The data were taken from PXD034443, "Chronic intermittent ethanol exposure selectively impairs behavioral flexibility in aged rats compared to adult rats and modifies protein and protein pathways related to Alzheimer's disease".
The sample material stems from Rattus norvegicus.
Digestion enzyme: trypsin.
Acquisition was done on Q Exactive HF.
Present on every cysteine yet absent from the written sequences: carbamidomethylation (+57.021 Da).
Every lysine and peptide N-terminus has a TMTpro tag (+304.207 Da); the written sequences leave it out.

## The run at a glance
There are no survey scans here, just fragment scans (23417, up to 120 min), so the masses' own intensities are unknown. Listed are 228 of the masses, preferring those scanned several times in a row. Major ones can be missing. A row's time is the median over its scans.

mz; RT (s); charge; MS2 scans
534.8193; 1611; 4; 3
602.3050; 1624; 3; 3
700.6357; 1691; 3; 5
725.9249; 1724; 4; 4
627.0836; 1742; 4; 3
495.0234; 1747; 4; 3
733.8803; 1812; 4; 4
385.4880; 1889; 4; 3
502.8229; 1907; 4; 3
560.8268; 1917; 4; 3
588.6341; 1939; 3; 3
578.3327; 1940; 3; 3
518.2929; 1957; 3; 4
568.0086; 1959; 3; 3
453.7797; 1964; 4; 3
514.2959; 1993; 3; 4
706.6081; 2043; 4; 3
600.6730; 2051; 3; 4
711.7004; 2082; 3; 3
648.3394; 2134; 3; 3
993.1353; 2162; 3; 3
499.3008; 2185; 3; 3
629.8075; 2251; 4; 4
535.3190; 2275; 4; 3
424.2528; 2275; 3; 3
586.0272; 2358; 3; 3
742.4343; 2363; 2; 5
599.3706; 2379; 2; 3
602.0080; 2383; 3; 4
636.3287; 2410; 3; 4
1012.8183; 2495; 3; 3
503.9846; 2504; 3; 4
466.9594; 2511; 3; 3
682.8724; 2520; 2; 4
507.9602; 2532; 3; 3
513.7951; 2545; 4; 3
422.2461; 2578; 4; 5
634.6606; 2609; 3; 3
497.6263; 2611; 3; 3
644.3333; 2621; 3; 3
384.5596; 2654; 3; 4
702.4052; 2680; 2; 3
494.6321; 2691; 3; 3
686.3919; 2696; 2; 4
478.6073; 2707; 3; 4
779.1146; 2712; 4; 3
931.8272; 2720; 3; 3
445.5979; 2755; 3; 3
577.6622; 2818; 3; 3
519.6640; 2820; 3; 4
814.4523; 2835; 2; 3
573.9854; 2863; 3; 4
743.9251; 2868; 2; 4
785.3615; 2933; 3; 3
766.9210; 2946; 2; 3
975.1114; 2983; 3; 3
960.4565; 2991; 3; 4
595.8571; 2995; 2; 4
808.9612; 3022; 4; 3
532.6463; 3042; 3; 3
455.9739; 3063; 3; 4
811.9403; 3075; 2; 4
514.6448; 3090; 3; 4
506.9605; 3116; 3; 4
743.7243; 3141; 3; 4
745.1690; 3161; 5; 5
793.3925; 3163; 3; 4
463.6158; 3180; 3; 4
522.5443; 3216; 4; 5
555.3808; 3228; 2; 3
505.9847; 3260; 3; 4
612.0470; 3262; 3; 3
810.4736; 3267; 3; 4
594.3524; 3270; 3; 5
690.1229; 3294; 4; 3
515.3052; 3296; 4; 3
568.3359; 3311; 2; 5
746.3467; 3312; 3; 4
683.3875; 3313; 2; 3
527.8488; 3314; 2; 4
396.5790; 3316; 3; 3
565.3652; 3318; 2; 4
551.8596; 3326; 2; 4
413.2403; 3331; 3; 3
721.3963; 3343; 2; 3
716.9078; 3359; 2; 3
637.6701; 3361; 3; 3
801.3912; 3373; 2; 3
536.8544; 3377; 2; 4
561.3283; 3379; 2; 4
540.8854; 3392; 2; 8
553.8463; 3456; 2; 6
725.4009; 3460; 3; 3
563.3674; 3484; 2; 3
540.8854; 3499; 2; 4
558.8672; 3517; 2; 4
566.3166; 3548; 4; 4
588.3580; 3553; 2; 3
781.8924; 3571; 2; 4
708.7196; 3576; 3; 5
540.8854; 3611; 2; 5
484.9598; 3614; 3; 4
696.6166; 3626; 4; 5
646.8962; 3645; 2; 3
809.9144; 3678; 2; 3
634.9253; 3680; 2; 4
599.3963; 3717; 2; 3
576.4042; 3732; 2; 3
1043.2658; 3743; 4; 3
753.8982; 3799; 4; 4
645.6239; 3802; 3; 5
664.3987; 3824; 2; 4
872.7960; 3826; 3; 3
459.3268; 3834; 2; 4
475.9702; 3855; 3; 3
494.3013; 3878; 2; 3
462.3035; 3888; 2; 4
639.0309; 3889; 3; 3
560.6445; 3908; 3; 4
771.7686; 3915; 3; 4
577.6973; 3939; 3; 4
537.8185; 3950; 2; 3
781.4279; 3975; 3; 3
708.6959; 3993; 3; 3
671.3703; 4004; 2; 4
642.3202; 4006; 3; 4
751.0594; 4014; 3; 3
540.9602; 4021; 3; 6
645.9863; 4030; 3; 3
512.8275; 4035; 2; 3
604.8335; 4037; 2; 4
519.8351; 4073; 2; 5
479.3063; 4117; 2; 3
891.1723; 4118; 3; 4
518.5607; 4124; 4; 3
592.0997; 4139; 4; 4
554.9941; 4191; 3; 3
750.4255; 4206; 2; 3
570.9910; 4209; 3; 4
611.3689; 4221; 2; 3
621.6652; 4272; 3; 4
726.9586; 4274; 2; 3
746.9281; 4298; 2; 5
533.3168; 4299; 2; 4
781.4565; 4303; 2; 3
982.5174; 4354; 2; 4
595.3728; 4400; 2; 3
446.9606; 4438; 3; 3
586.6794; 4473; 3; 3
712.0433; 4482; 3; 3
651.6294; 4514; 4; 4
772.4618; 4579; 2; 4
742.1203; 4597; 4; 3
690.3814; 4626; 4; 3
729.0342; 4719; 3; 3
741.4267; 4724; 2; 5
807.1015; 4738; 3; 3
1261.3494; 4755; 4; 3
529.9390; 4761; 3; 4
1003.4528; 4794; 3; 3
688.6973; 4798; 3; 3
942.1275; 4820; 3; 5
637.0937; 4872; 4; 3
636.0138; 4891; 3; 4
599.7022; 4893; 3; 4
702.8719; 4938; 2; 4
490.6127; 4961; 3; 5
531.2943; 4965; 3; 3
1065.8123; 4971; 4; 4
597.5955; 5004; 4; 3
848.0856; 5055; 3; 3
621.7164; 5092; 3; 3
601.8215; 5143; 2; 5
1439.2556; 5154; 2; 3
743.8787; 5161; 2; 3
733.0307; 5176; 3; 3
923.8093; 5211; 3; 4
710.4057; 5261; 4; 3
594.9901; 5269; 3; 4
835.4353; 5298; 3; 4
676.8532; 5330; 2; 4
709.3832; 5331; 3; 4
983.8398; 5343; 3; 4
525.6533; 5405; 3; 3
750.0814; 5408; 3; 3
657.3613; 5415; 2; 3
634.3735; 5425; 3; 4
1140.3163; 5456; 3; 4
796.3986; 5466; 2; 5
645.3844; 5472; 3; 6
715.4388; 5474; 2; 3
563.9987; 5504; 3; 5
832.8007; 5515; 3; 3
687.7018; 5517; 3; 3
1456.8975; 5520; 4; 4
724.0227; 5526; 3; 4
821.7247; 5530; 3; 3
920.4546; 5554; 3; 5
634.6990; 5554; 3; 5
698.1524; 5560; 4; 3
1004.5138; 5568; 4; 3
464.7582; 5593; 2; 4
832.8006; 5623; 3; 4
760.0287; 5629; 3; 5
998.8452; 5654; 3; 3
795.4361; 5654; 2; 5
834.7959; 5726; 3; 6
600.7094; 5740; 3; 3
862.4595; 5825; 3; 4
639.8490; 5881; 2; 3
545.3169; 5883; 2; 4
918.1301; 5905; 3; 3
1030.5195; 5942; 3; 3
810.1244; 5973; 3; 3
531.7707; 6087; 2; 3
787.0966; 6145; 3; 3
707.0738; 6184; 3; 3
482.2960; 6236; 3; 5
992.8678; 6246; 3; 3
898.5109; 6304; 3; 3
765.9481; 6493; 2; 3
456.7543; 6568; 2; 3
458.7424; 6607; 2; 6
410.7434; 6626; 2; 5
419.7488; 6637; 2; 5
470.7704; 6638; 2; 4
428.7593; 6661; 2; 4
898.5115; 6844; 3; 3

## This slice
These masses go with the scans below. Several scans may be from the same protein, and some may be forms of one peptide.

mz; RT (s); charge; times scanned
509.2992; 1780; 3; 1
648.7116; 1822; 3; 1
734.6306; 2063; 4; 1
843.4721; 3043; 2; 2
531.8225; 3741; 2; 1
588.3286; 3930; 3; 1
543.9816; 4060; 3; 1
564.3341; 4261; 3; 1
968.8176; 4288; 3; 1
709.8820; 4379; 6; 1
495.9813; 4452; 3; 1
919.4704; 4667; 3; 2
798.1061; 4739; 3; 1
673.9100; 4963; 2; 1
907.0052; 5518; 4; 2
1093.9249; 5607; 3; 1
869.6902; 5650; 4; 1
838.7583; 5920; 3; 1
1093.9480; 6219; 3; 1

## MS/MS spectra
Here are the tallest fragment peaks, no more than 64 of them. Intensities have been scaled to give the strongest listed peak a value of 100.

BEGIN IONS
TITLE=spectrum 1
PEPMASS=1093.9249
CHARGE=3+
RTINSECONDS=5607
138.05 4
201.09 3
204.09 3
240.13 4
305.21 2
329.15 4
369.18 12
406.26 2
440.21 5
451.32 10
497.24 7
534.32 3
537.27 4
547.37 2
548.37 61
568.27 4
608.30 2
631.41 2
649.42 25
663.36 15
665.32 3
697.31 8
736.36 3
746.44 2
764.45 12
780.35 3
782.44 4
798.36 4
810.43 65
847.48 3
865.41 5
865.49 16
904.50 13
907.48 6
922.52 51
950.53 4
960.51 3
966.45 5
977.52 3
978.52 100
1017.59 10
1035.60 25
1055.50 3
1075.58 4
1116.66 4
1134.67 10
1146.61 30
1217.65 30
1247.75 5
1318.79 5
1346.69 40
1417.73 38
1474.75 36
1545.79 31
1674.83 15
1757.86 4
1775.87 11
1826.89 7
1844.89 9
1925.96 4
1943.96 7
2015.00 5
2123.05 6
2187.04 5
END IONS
Top hit: TQEFPAPAAEAGAETSVALVLGTDTPK (prob. 99%)
Fragment assignments: int. AE 201.09, int. APA 240.13, cleaved tag 305.21, int. AEAG 329.15, int. PAAE 369.18, b1 406.26, int. PAAEA 440.21, y1 451.32, int. PAAEAG 497.24, b2 534.32, int. PAPAAE 537.27, y2 548.37, y3-H2O 631.41, y3 649.42, b3 663.36, y4-H2O 746.44, y4 764.45, a4 782.44, b4 810.43, y5-H2O 847.48, y5 865.49, y6-H2O 904.50, b5 907.48, y6 922.52, a6 950.53, b6-H2O 960.51, b6 978.52, y7-H2O 1017.59, y7 1035.60, b7 1075.58, y8-H2O 1116.66, y8 1134.67, b8 1146.61, b9 1217.65, y9 1247.75, y10 1318.79, b10 1346.69, b11 1417.73, b12 1474.75, b13 1545.79, b14 1674.83, b15-H2O 1757.86, b15 1775.87, b16-H2O 1844.89, b17-H2O 1943.96, b18-H2O 2015.00

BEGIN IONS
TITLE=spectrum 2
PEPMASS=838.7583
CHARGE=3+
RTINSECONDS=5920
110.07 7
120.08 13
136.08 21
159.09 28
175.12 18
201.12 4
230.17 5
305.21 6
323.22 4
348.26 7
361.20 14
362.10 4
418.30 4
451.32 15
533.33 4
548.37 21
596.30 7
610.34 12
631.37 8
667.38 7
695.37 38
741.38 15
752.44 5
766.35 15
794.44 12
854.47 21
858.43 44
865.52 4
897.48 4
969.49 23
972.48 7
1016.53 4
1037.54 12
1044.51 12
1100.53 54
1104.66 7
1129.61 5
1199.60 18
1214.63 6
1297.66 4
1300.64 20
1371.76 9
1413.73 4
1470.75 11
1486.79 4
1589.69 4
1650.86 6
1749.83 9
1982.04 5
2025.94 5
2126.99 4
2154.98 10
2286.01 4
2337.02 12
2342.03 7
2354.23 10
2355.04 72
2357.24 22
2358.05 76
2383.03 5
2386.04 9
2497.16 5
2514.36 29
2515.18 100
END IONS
Top hit: M(ox)SGVYWGLTVMDLMGQLHR (prob. 99%)
Fragment assignments: immonium H 110.07, immonium Y 136.08, immonium W 159.09, y1 175.12, cleaved tag 305.21, b3 596.30, y5 610.34, b4-CH4SO 631.37, a4 667.38, b4 695.37, y6 741.38, b5-CH4SO 794.44, y7 854.47, b5 858.43, y8 969.49, a6 1016.53, b7-CH4SO 1037.54, b6 1044.51, y9 1100.53, y10 1199.60, b9-H2O 1297.66, y11 1300.64, y12 1413.73, y13 1470.75

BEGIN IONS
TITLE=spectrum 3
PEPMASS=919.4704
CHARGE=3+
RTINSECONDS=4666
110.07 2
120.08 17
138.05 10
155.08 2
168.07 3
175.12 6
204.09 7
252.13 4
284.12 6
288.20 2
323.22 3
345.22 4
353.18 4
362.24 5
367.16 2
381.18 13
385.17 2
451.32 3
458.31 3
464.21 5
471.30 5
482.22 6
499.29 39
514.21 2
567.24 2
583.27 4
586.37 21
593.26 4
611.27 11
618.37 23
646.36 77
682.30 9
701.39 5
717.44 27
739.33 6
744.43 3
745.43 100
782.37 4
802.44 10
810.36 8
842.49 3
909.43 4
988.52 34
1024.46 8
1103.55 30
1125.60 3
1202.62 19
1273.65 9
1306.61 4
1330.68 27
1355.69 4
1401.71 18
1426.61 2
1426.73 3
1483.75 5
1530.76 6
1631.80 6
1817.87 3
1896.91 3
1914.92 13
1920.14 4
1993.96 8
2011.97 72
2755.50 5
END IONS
Top hit: GHFVPPGETEAGAVDWTDQLGLR (prob. 99%)
Fragment assignments: immonium H 110.07, immonium F 120.08, int. PG 155.08, y1 175.12, int. PPG 252.13, int. PGE 284.12, y2 288.20, y3 345.22, b1 362.24, int. PPGE 381.18, int. PGET 385.17, y4 458.31, a2 471.30, int. PPGET 482.22, b2 499.29, int. PGETE 514.21, y5 586.37, int. PPGETE 611.27, a3 618.37, b3 646.36, y6 701.39, a4 717.44, b4 745.43, y7 802.44, b5 842.49, y17^2 909.43, y8 988.52, y9 1103.55, b8 1125.60, y10 1202.62, y11 1273.65, y12 1330.68, b10 1355.69, y13 1401.71, b11 1426.73, b12 1483.75, y14 1530.76, y15 1631.80, y17 1817.87, y18-H2O 1896.91, y18 1914.92, y19-H2O 1993.96, y19 2011.97

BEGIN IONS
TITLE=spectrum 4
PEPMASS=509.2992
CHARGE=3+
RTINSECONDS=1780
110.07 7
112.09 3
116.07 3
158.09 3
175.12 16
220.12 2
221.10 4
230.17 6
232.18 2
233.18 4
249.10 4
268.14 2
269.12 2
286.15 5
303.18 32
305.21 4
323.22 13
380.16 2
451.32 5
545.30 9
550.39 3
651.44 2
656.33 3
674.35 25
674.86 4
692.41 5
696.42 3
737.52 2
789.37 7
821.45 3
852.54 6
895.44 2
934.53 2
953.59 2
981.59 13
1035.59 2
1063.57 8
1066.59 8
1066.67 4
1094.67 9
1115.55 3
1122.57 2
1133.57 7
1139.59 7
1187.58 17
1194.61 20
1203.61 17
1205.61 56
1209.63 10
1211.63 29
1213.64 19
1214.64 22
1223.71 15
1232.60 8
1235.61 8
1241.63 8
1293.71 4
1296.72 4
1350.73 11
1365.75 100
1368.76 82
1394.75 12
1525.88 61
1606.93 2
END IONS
Top hit: KDELEQR (prob. 99%)
Fragment assignments: immonium R-NH3 112.09, y1-NH3 158.09, y1 175.12, y2-NH3 286.15, y2 303.18, cleaved tag 305.21, y4 545.30, y5-H2O 656.33, y5 674.35, b1 737.52, y6 789.37, b2 852.54, a3 953.59, b3 981.59, a4 1066.67, b4 1094.67, b5 1223.71, p 1525.88

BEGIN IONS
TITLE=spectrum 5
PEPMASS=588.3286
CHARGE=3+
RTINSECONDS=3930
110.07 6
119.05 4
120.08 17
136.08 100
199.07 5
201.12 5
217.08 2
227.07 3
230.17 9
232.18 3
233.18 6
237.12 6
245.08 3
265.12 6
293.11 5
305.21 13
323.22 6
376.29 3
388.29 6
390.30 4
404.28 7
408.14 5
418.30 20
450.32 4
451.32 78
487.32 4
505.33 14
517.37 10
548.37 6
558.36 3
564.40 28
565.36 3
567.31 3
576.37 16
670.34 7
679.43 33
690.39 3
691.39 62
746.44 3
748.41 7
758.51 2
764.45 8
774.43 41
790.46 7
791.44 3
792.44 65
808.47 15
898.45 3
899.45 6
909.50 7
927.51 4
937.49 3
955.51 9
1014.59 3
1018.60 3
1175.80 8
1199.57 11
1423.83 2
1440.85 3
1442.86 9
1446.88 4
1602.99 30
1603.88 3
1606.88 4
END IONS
Top hit: LSADTYEDLK (prob. 99%)
Fragment assignments: immonium Y 136.08, int. DT-H2O 199.07, int. DT 217.08, int. ED-H2O 227.07, int. TY-CO 237.12, int. ED 245.08, int. TY 265.12, int. YE 293.11, cleaved tag 305.21, a1 390.30, int. YED 408.14, b1 418.30, y1 451.32, b2-H2O 487.32, b2 505.33, a3 548.37, b3-H2O 558.36, y2 564.40, b3 576.37, y3 679.43, b4 691.39, a5 764.45, b5-H2O 774.43, y4-H2O 790.46, y4-NH3 791.44, b5 792.44, y4 808.47, a6 927.51, b6-H2O 937.49, b6 955.51, b8 1199.57

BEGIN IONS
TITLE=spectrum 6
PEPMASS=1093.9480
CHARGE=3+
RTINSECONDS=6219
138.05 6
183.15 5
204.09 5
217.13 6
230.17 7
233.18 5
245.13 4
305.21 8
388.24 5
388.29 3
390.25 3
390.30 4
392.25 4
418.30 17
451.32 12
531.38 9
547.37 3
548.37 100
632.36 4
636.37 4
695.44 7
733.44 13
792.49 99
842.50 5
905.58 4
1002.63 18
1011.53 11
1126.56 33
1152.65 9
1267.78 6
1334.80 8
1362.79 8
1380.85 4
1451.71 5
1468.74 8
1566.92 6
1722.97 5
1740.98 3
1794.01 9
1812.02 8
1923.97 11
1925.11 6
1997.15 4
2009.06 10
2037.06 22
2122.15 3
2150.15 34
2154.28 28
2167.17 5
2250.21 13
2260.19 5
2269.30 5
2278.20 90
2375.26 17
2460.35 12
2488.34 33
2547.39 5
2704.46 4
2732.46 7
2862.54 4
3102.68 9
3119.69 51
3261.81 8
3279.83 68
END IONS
Top hit: LLSDYDDWRPSLASLLQPIPFPK (prob. 99%)
Fragment assignments: int. PF-CO 217.13, int. PF 245.13, cleaved tag 305.21, y4-NH3^2 388.24, a1 390.30, b1 418.30, y1 451.32, b2 531.38, y2 548.37, y3 695.44, b4 733.44, y4 792.49, y5 905.58, y6 1002.63, b6 1011.53, b7 1126.56, b9-NH3 1451.71, b9 1468.74, b14 1923.97, a15 2009.06, b15 2037.06, a16 2122.15, b16 2150.15, y16 2154.28, a17 2250.21, b17-H2O 2260.19, y17 2269.30, b17 2278.20, b18 2375.26, a19 2460.35, b19 2488.34, y19 2547.39, a21 2704.46, b21 2732.46, y22 2862.54, p 3279.83

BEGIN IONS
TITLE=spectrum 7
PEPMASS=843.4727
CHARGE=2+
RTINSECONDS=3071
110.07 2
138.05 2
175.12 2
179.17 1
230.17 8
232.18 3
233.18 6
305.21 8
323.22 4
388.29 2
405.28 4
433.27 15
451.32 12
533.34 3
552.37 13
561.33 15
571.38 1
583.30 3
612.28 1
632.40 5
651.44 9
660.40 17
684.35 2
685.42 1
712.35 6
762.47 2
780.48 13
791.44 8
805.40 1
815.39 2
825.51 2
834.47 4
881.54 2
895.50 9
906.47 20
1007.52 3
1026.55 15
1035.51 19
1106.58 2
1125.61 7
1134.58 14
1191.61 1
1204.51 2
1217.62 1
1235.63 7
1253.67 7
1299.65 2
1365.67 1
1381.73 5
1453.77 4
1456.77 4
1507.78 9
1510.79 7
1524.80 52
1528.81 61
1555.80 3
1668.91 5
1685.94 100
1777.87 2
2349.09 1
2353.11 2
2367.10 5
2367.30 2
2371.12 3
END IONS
Top hit: QQVMDEVTK (prob. 99%)
Fragment assignments: cleaved tag 305.21, a1 405.28, b1 433.27, y1 451.32, a2 533.34, y2 552.37, b2 561.33, a3 632.40, y3 651.44, b3 660.40, y4-H2O 762.47, y4 780.48, b4 791.44, p-H2O^2 834.47, y5 895.50, b5 906.47, a6 1007.52, y6 1026.55, b6 1035.51, a7 1106.58, y7 1125.61, b7 1134.58, b8-H2O 1217.62, b8 1235.63, y8 1253.67, p 1685.94

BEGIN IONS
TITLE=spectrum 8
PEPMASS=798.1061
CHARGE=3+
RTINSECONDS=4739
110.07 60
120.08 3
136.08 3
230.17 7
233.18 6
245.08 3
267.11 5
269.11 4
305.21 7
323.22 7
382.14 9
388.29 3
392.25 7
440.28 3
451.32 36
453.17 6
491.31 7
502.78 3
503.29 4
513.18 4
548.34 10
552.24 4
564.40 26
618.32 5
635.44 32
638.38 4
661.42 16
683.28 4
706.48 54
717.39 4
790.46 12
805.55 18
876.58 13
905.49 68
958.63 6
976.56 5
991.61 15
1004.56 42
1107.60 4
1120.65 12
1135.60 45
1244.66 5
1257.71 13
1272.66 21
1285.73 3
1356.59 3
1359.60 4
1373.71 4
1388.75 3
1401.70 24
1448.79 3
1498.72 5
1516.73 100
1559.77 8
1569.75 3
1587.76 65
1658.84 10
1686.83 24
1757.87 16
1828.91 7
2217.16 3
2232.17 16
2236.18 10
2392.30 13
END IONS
Top hit: SVGLEDVMHEDAVAALK (prob. 99%)
Fragment assignments: immonium H 110.07, int. ED 245.08, int. HE 267.11, int. MH 269.11, cleaved tag 305.21, int. HED 382.14, b1 392.25, y1 451.32, int. HEDA 453.17, b2 491.31, int. MHED 513.18, b3 548.34, y2 564.40, y3 635.44, b4 661.42, y4 706.48, b5 790.46, y5 805.55, y6 876.58, b6 905.49, a7 976.56, y7 991.61, b7 1004.56, a8 1107.60, y8 1120.65, b8 1135.60, a9 1244.66, y9 1257.71, b9 1272.66, a10 1373.71, y10 1388.75, b10 1401.70, b11-H2O 1498.72, b11 1516.73, a12 1559.77, b12-H2O 1569.75, b12 1587.76, a13 1658.84, b13 1686.83, b14 1757.87, b15 1828.91, p 2392.30

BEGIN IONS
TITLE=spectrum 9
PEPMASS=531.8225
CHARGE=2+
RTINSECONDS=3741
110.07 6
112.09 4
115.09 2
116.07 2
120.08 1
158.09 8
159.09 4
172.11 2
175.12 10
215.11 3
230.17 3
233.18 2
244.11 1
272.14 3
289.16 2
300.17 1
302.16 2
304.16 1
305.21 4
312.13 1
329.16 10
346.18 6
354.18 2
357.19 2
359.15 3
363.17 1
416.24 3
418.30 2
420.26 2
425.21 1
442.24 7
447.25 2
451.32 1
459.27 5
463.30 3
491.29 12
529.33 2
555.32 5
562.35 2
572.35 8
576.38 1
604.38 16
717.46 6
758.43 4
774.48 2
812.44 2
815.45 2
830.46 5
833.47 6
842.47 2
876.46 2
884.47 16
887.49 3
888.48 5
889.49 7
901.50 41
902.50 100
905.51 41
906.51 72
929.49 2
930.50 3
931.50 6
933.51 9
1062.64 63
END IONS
Top hit: WLIGGGR (prob. 99%)
Fragment assignments: immonium R-NH3 112.09, y1-NH3 158.09, immonium W 159.09, y1 175.12, y2-NH3 215.11, y3-NH3 272.14, y3 289.16, cleaved tag 305.21, y4-NH3 329.16, y4 346.18, y5-NH3 442.24, y5 459.27, a1 463.30, b1 491.29, y6-NH3 555.32, y6 572.35, a2 576.38, b2 604.38, b3 717.46, b4 774.48, p 1062.64

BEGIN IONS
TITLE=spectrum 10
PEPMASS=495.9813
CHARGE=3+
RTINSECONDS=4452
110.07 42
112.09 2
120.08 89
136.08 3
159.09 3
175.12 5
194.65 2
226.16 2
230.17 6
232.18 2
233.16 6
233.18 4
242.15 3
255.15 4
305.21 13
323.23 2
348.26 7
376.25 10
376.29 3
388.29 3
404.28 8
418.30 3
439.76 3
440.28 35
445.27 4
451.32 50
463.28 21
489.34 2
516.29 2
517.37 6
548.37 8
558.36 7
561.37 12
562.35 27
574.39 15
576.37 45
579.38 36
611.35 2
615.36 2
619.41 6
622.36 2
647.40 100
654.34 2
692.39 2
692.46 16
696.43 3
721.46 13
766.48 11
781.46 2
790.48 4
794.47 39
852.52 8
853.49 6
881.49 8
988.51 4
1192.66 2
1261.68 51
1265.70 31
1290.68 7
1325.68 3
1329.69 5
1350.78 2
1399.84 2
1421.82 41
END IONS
Top hit: ASLAFLQK (prob. 99%)
Fragment assignments: immonium F 120.08, y1^2 226.16, int. LQ 242.15, cleaved tag 305.21, a1 348.26, b1 376.25, b2-H2O 445.27, y1 451.32, b2 463.28, a3 548.37, b3-H2O 558.36, y2-H2O 561.37, y2-NH3 562.35, b3 576.37, y2 579.38, a4 619.41, b4 647.40, y3 692.46, a5 766.48, b5 794.47

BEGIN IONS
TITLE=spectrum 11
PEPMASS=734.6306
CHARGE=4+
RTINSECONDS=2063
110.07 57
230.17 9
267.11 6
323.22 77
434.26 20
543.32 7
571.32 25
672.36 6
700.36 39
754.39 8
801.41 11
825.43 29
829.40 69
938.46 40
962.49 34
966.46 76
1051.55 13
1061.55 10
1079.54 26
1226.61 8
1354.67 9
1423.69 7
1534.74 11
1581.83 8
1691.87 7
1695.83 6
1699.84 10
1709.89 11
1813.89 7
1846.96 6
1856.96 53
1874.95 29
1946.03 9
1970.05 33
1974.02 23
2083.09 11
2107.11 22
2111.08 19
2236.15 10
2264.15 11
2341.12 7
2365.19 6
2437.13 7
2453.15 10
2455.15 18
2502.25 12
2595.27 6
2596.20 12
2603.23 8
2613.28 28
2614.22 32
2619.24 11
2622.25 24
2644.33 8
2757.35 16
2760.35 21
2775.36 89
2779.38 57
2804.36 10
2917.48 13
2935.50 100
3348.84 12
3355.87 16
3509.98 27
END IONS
Top hit: unknown

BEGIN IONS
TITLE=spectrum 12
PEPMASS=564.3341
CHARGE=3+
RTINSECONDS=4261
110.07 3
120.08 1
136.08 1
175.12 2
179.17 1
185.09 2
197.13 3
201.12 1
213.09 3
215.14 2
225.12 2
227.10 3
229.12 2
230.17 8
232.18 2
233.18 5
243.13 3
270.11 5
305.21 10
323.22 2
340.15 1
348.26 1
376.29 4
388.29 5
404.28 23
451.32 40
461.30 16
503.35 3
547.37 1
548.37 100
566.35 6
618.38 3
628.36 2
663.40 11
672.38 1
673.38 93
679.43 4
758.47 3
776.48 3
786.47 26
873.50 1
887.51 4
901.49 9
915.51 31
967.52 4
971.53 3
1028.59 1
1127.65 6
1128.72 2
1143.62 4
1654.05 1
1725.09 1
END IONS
Top hit: VGPDLELDPK (prob. 99%)
Fragment assignments: int. PD-CO 185.09, int. DL-CO 201.12, int. PD 213.09, int. LE-CO 215.14, int. LE-H2O 225.12, int. DL 229.12, int. LE 243.13, int. GPD 270.11, cleaved tag 305.21, a1 376.29, b1 404.28, y1 451.32, b2 461.30, y2 548.37, y3 663.40, b4 673.38, y4-H2O 758.47, y4 776.48, b5 786.47, y5-H2O 887.51, b6 915.51, b7 1028.59, b8 1143.62

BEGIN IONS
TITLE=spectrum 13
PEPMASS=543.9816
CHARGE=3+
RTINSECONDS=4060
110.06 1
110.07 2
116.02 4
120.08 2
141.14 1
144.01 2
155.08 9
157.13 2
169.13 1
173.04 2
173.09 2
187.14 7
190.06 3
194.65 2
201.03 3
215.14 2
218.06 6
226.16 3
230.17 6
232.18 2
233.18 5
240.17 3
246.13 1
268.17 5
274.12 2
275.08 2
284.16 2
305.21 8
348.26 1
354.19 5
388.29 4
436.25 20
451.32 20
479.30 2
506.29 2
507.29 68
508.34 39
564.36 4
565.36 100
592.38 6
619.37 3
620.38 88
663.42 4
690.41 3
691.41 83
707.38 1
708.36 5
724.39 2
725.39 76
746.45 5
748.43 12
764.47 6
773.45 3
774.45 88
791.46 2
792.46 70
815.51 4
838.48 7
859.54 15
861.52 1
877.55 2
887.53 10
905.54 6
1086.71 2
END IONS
Top hit: MALATLCGGK (prob. 99%)
Fragment assignments: int. AT-H2O 155.08, int. AT 173.09, int. TL-CO 187.14, int. CG-CO 190.06, int. TL 215.14, int. CG 218.06, y1^2 226.16, int. LC-CO 246.13, int. LC 274.12, int. CGG 275.08, cleaved tag 305.21, b1 436.25, y1 451.32, a2 479.30, b2 507.29, y2 508.34, y3 565.36, a3 592.38, b3 620.38, a4 663.42, b4 691.41, y4-H2O 707.38, y4-NH3 708.36, y4 725.39, a5 764.47, b5-H2O 774.45, b5 792.46, y5 838.48, a6 877.55, b6-H2O 887.53, b6 905.54

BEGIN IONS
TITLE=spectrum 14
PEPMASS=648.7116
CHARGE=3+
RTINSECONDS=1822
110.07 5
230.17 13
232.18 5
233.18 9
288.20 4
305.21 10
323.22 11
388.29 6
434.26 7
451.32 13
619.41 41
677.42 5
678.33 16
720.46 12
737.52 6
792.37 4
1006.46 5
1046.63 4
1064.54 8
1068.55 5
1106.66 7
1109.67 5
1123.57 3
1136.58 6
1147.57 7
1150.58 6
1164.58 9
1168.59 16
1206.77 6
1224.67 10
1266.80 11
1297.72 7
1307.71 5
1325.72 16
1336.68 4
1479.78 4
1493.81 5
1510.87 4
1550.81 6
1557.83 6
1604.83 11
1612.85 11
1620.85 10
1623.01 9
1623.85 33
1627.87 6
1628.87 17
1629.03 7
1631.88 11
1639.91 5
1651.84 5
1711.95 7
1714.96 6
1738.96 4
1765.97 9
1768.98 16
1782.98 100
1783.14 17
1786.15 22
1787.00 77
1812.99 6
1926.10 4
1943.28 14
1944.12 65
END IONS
Top hit: EEDNKTPAK (prob. 99%)
Fragment assignments: cleaved tag 305.21, b1 434.26, y1 451.32, y3 619.41, b3 678.33, y4 720.46, b4 792.37, b5 1224.67, y6 1266.80, a6 1297.72, b6-H2O 1307.71, b6 1325.72, b8 1493.81, y8 1510.87, p 1944.12

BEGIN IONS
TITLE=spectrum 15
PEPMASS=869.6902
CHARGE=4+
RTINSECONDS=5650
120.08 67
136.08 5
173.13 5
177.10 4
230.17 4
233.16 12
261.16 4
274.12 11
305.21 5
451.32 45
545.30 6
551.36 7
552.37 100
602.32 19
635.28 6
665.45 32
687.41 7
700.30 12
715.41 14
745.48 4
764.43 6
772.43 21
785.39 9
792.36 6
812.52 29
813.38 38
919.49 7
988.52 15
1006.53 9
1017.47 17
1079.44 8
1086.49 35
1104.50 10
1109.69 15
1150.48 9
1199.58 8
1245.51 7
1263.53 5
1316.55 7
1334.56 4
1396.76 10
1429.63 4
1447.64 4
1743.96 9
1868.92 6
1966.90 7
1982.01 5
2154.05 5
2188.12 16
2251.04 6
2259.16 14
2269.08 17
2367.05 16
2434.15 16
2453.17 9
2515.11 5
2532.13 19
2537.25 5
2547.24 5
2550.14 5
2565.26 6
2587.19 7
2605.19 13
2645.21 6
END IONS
Top hit: GNS(ph)GLGFSIAGGTDNPHIGDDPSIFITK (prob. 95%)
Fragment assignments: immonium F 120.08, int. IF-CO 233.16, int. IF 261.16, cleaved tag 305.21, y1 451.32, b3-H3PO4 545.30, y2 552.37, b4-H3PO4 602.32, int. PHIGDD 635.28, y3 665.45, b4 700.30, b5-H3PO4 715.41, b6-H3PO4 772.43, a5 785.39, y4 812.52, b5 813.38, b7-H3PO4 919.49, b8-H3PO4 1006.53, b7 1017.47, b8-H2O 1086.49, b8 1104.50, y7 1109.69, b9-H2O 1199.58, y10 1396.76, y13 1743.96, b17-H3PO4 1868.92, b17 1966.90, b18-H3PO4 1982.01, b20-H3PO4 2154.05, y18 2188.12, y19 2259.16, b21-H3PO4 2269.08, b21 2367.05, b23-H3PO4 2453.17

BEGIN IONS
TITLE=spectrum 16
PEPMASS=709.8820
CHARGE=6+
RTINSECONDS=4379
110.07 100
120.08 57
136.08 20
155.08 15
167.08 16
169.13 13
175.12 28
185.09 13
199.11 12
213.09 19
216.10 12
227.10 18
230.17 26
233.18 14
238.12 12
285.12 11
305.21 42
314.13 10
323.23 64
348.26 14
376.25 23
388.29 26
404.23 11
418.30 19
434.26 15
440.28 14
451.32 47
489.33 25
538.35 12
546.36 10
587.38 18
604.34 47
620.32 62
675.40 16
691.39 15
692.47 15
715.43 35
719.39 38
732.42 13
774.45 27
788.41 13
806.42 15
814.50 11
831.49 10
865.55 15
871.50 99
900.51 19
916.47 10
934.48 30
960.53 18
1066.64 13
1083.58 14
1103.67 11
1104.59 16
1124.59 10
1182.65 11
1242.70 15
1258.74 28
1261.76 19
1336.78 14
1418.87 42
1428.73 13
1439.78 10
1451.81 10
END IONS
Top hit: EEGVSQLGLGTPSAPESPGKPVSGVQGNDPGISLTQR (prob. 90%)
Fragment assignments: y1 175.12, cleaved tag 305.21, int. PES 314.13, y3 404.23, b1 434.26, int. PGK 587.38, y5 604.34, b3 620.32, a4 691.39, b4 719.39, y7 774.45, b5-H2O 788.41, b5 806.42, y8 871.50, int. PESPGK 900.51, b6-H2O 916.47, b6 934.48, b8 1104.59

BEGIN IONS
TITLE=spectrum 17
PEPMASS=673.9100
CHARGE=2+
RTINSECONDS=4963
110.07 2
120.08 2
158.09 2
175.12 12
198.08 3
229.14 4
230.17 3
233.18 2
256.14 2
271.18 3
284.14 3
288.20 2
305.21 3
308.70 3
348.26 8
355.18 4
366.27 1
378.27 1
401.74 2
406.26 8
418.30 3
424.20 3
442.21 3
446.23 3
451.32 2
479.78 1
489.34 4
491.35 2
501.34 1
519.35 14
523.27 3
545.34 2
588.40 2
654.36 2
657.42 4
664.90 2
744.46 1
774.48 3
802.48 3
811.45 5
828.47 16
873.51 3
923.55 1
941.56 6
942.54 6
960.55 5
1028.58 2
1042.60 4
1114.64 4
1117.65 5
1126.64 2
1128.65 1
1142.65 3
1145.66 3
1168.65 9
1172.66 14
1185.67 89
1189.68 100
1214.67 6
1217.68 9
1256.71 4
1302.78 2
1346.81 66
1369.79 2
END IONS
Top hit: TLPWASVLR (prob. 99%)
Fragment assignments: y1-NH3 158.09, y1 175.12, y4-NH3^2 229.14, y2-NH3 271.18, y2 288.20, cleaved tag 305.21, int. PWA 355.18, a1 378.27, b1 406.26, int. PWAS 442.21, a2 491.35, b2-H2O 501.34, b2 519.35, y5 545.34, a3 588.40, int. PWASVL 654.36, p-H2O^2 664.90, a4 774.48, b4 802.48, y7-NH3 811.45, y7 828.47, b5 873.51, y8-H2O 923.55, y8 941.56, b6-H2O 942.54, b6 960.55, p 1346.81

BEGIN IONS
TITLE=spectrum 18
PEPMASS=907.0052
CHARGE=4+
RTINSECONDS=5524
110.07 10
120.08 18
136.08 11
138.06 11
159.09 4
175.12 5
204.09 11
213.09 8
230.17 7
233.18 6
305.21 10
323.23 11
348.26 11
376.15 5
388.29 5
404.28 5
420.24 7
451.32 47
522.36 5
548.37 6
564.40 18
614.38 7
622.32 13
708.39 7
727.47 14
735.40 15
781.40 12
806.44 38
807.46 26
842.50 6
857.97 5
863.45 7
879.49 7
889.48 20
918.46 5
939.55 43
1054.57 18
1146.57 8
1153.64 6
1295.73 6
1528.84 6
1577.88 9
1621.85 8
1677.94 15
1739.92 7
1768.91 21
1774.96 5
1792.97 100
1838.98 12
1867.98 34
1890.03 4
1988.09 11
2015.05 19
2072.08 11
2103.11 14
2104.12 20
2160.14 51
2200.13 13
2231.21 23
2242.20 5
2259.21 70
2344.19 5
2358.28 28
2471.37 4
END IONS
Top hit: DFVDHLDKVDPVDGVVLVDPDYLK (prob. 99%)
Fragment assignments: immonium H 110.07, immonium F 120.08, immonium Y 136.08, cleaved tag 305.21, int. PDY 376.15, b1 420.24, y1 451.32, y2 564.40, y3 727.47, b4 781.40, y4 842.50, b5 918.46, y5 939.55, y6 1054.57, b7 1146.57, y7 1153.64, b9 1677.94, b10-H2O 1774.96, b10 1792.97, b11 1890.03, b13 2104.12, b15-H2O 2242.20

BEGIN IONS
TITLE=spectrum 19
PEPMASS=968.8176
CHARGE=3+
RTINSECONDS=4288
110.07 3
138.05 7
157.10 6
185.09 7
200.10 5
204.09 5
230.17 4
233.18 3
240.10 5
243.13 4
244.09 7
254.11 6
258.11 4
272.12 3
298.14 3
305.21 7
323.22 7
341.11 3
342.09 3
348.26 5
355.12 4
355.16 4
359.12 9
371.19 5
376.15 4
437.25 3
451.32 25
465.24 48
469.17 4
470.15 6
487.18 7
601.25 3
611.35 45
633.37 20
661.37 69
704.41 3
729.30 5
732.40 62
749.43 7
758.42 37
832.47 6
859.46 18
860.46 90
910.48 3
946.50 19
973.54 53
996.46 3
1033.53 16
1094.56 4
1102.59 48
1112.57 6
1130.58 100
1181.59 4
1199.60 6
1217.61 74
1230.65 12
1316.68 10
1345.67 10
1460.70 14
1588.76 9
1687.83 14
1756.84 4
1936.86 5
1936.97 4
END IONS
Top hit: CPVAQLEQDDQVSPSSTFCK (prob. 99%)
Fragment assignments: int. SP-CO 157.10, int. SP 185.09, int. AQ 200.10, int. EQ-H2O 240.10, int. LE 243.13, int. QD 244.09, int. SPS-H2O 254.11, int. EQ 258.11, int. SPS 272.12, cleaved tag 305.21, int. QDD 359.12, int. QLE 371.19, a1 437.25, y1 451.32, b1 465.24, int. QDDQ 487.18, y2 611.35, a3 633.37, b3 661.37, a4 704.41, b4 732.40, y3 758.42, a5 832.47, y4 859.46, b5 860.46, y5 946.50, b6 973.54, y6 1033.53, b7 1102.59, y7-H2O 1112.57, y7 1130.58, y8-H2O 1199.60, y8 1217.61, b8 1230.65, y9 1316.68, b9 1345.67, b10 1460.70, b11 1588.76, b12 1687.83, b13-H2O 1756.84

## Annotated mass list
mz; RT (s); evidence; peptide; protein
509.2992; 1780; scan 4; KDELEQR; Dtna
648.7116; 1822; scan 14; EEDNKTPAK; Tnks1bp1
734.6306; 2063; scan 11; unlabelled; -
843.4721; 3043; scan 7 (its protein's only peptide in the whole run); QQVMDEVTK; Mcur1 (rests on one peptide)
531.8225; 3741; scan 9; WLIGGGR; Wdr41
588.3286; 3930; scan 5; LSADTYEDLK; Cmip
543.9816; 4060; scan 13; MALATLCGGK; Dtna
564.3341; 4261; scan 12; VGPDLELDPK; Tnks1bp1
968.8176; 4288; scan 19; CPVAQLEQDDQVSPSSTFCK; Arrb2
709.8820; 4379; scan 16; EEGVSQLGLGTPSAPESPGKPVSGVQGNDPGISLTQR; Tnks1bp1
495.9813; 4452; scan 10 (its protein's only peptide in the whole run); ASLAFLQK; Pla2g7 (rests on one peptide)
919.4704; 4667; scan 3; GHFVPPGETEAGAVDWTDQLGLR; Tnks1bp1
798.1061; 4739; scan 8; SVGLEDVMHEDAVAALK; Dlg4
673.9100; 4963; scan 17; TLPWASVLR; Tbc1d10b
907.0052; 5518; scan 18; DFVDHLDKVDPVDGVVLVDPDYLK; Arrb2
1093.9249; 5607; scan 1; TQEFPAPAAEAGAETSVALVLGTDTPK; Tbc1d10b
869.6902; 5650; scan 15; GNS(ph)GLGFSIAGGTDNPHIGDDPSIFITK; Dlg4
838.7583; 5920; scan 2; M(ox)SGVYWGLTVMDLMGQLHR; Rabggtb
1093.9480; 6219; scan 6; LLSDYDDWRPSLASLLQPIPFPK; Cmip

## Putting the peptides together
- Scans 1 and 17: 2 peptides of TBC1 domain family, member 10b (Predicted) (Tbc1d10b, A6I9M3). These scans cover residues 95-121 and 514-522 of its 795 residues.
- Scans 3, 12, 14 and 16: 4 peptides of Tankyrase 1 binding protein 1 (Tnks1bp1, D3ZF26). These scans cover residues 204-212, 517-553, 1133-1155 and 1345-1354 of its 1705 residues.
- Scans 4 and 13: 2 peptides of Dystrobrevin, alpha (Dtna, A0A8I6AQU5). These scans cover residues 134-143 and 522-528 of its 780 residues.
- Scans 5 and 6: 2 peptides of C-Maf-inducing protein (Cmip, A0A0G2JYB9). These scans cover residues 462-484 and 747-756 of its 773 residues.
- Scans 8 and 15: 2 peptides of Disks large homolog 4 (Dlg4, P31016). These scans cover residues 71-98 and 217-233 of its 724 residues.
- Scans 18 and 19: 2 peptides of Beta-arrestin-2 (Arrb2, P29067). These scans cover residues 27-50 and 253-272 of its 410 residues.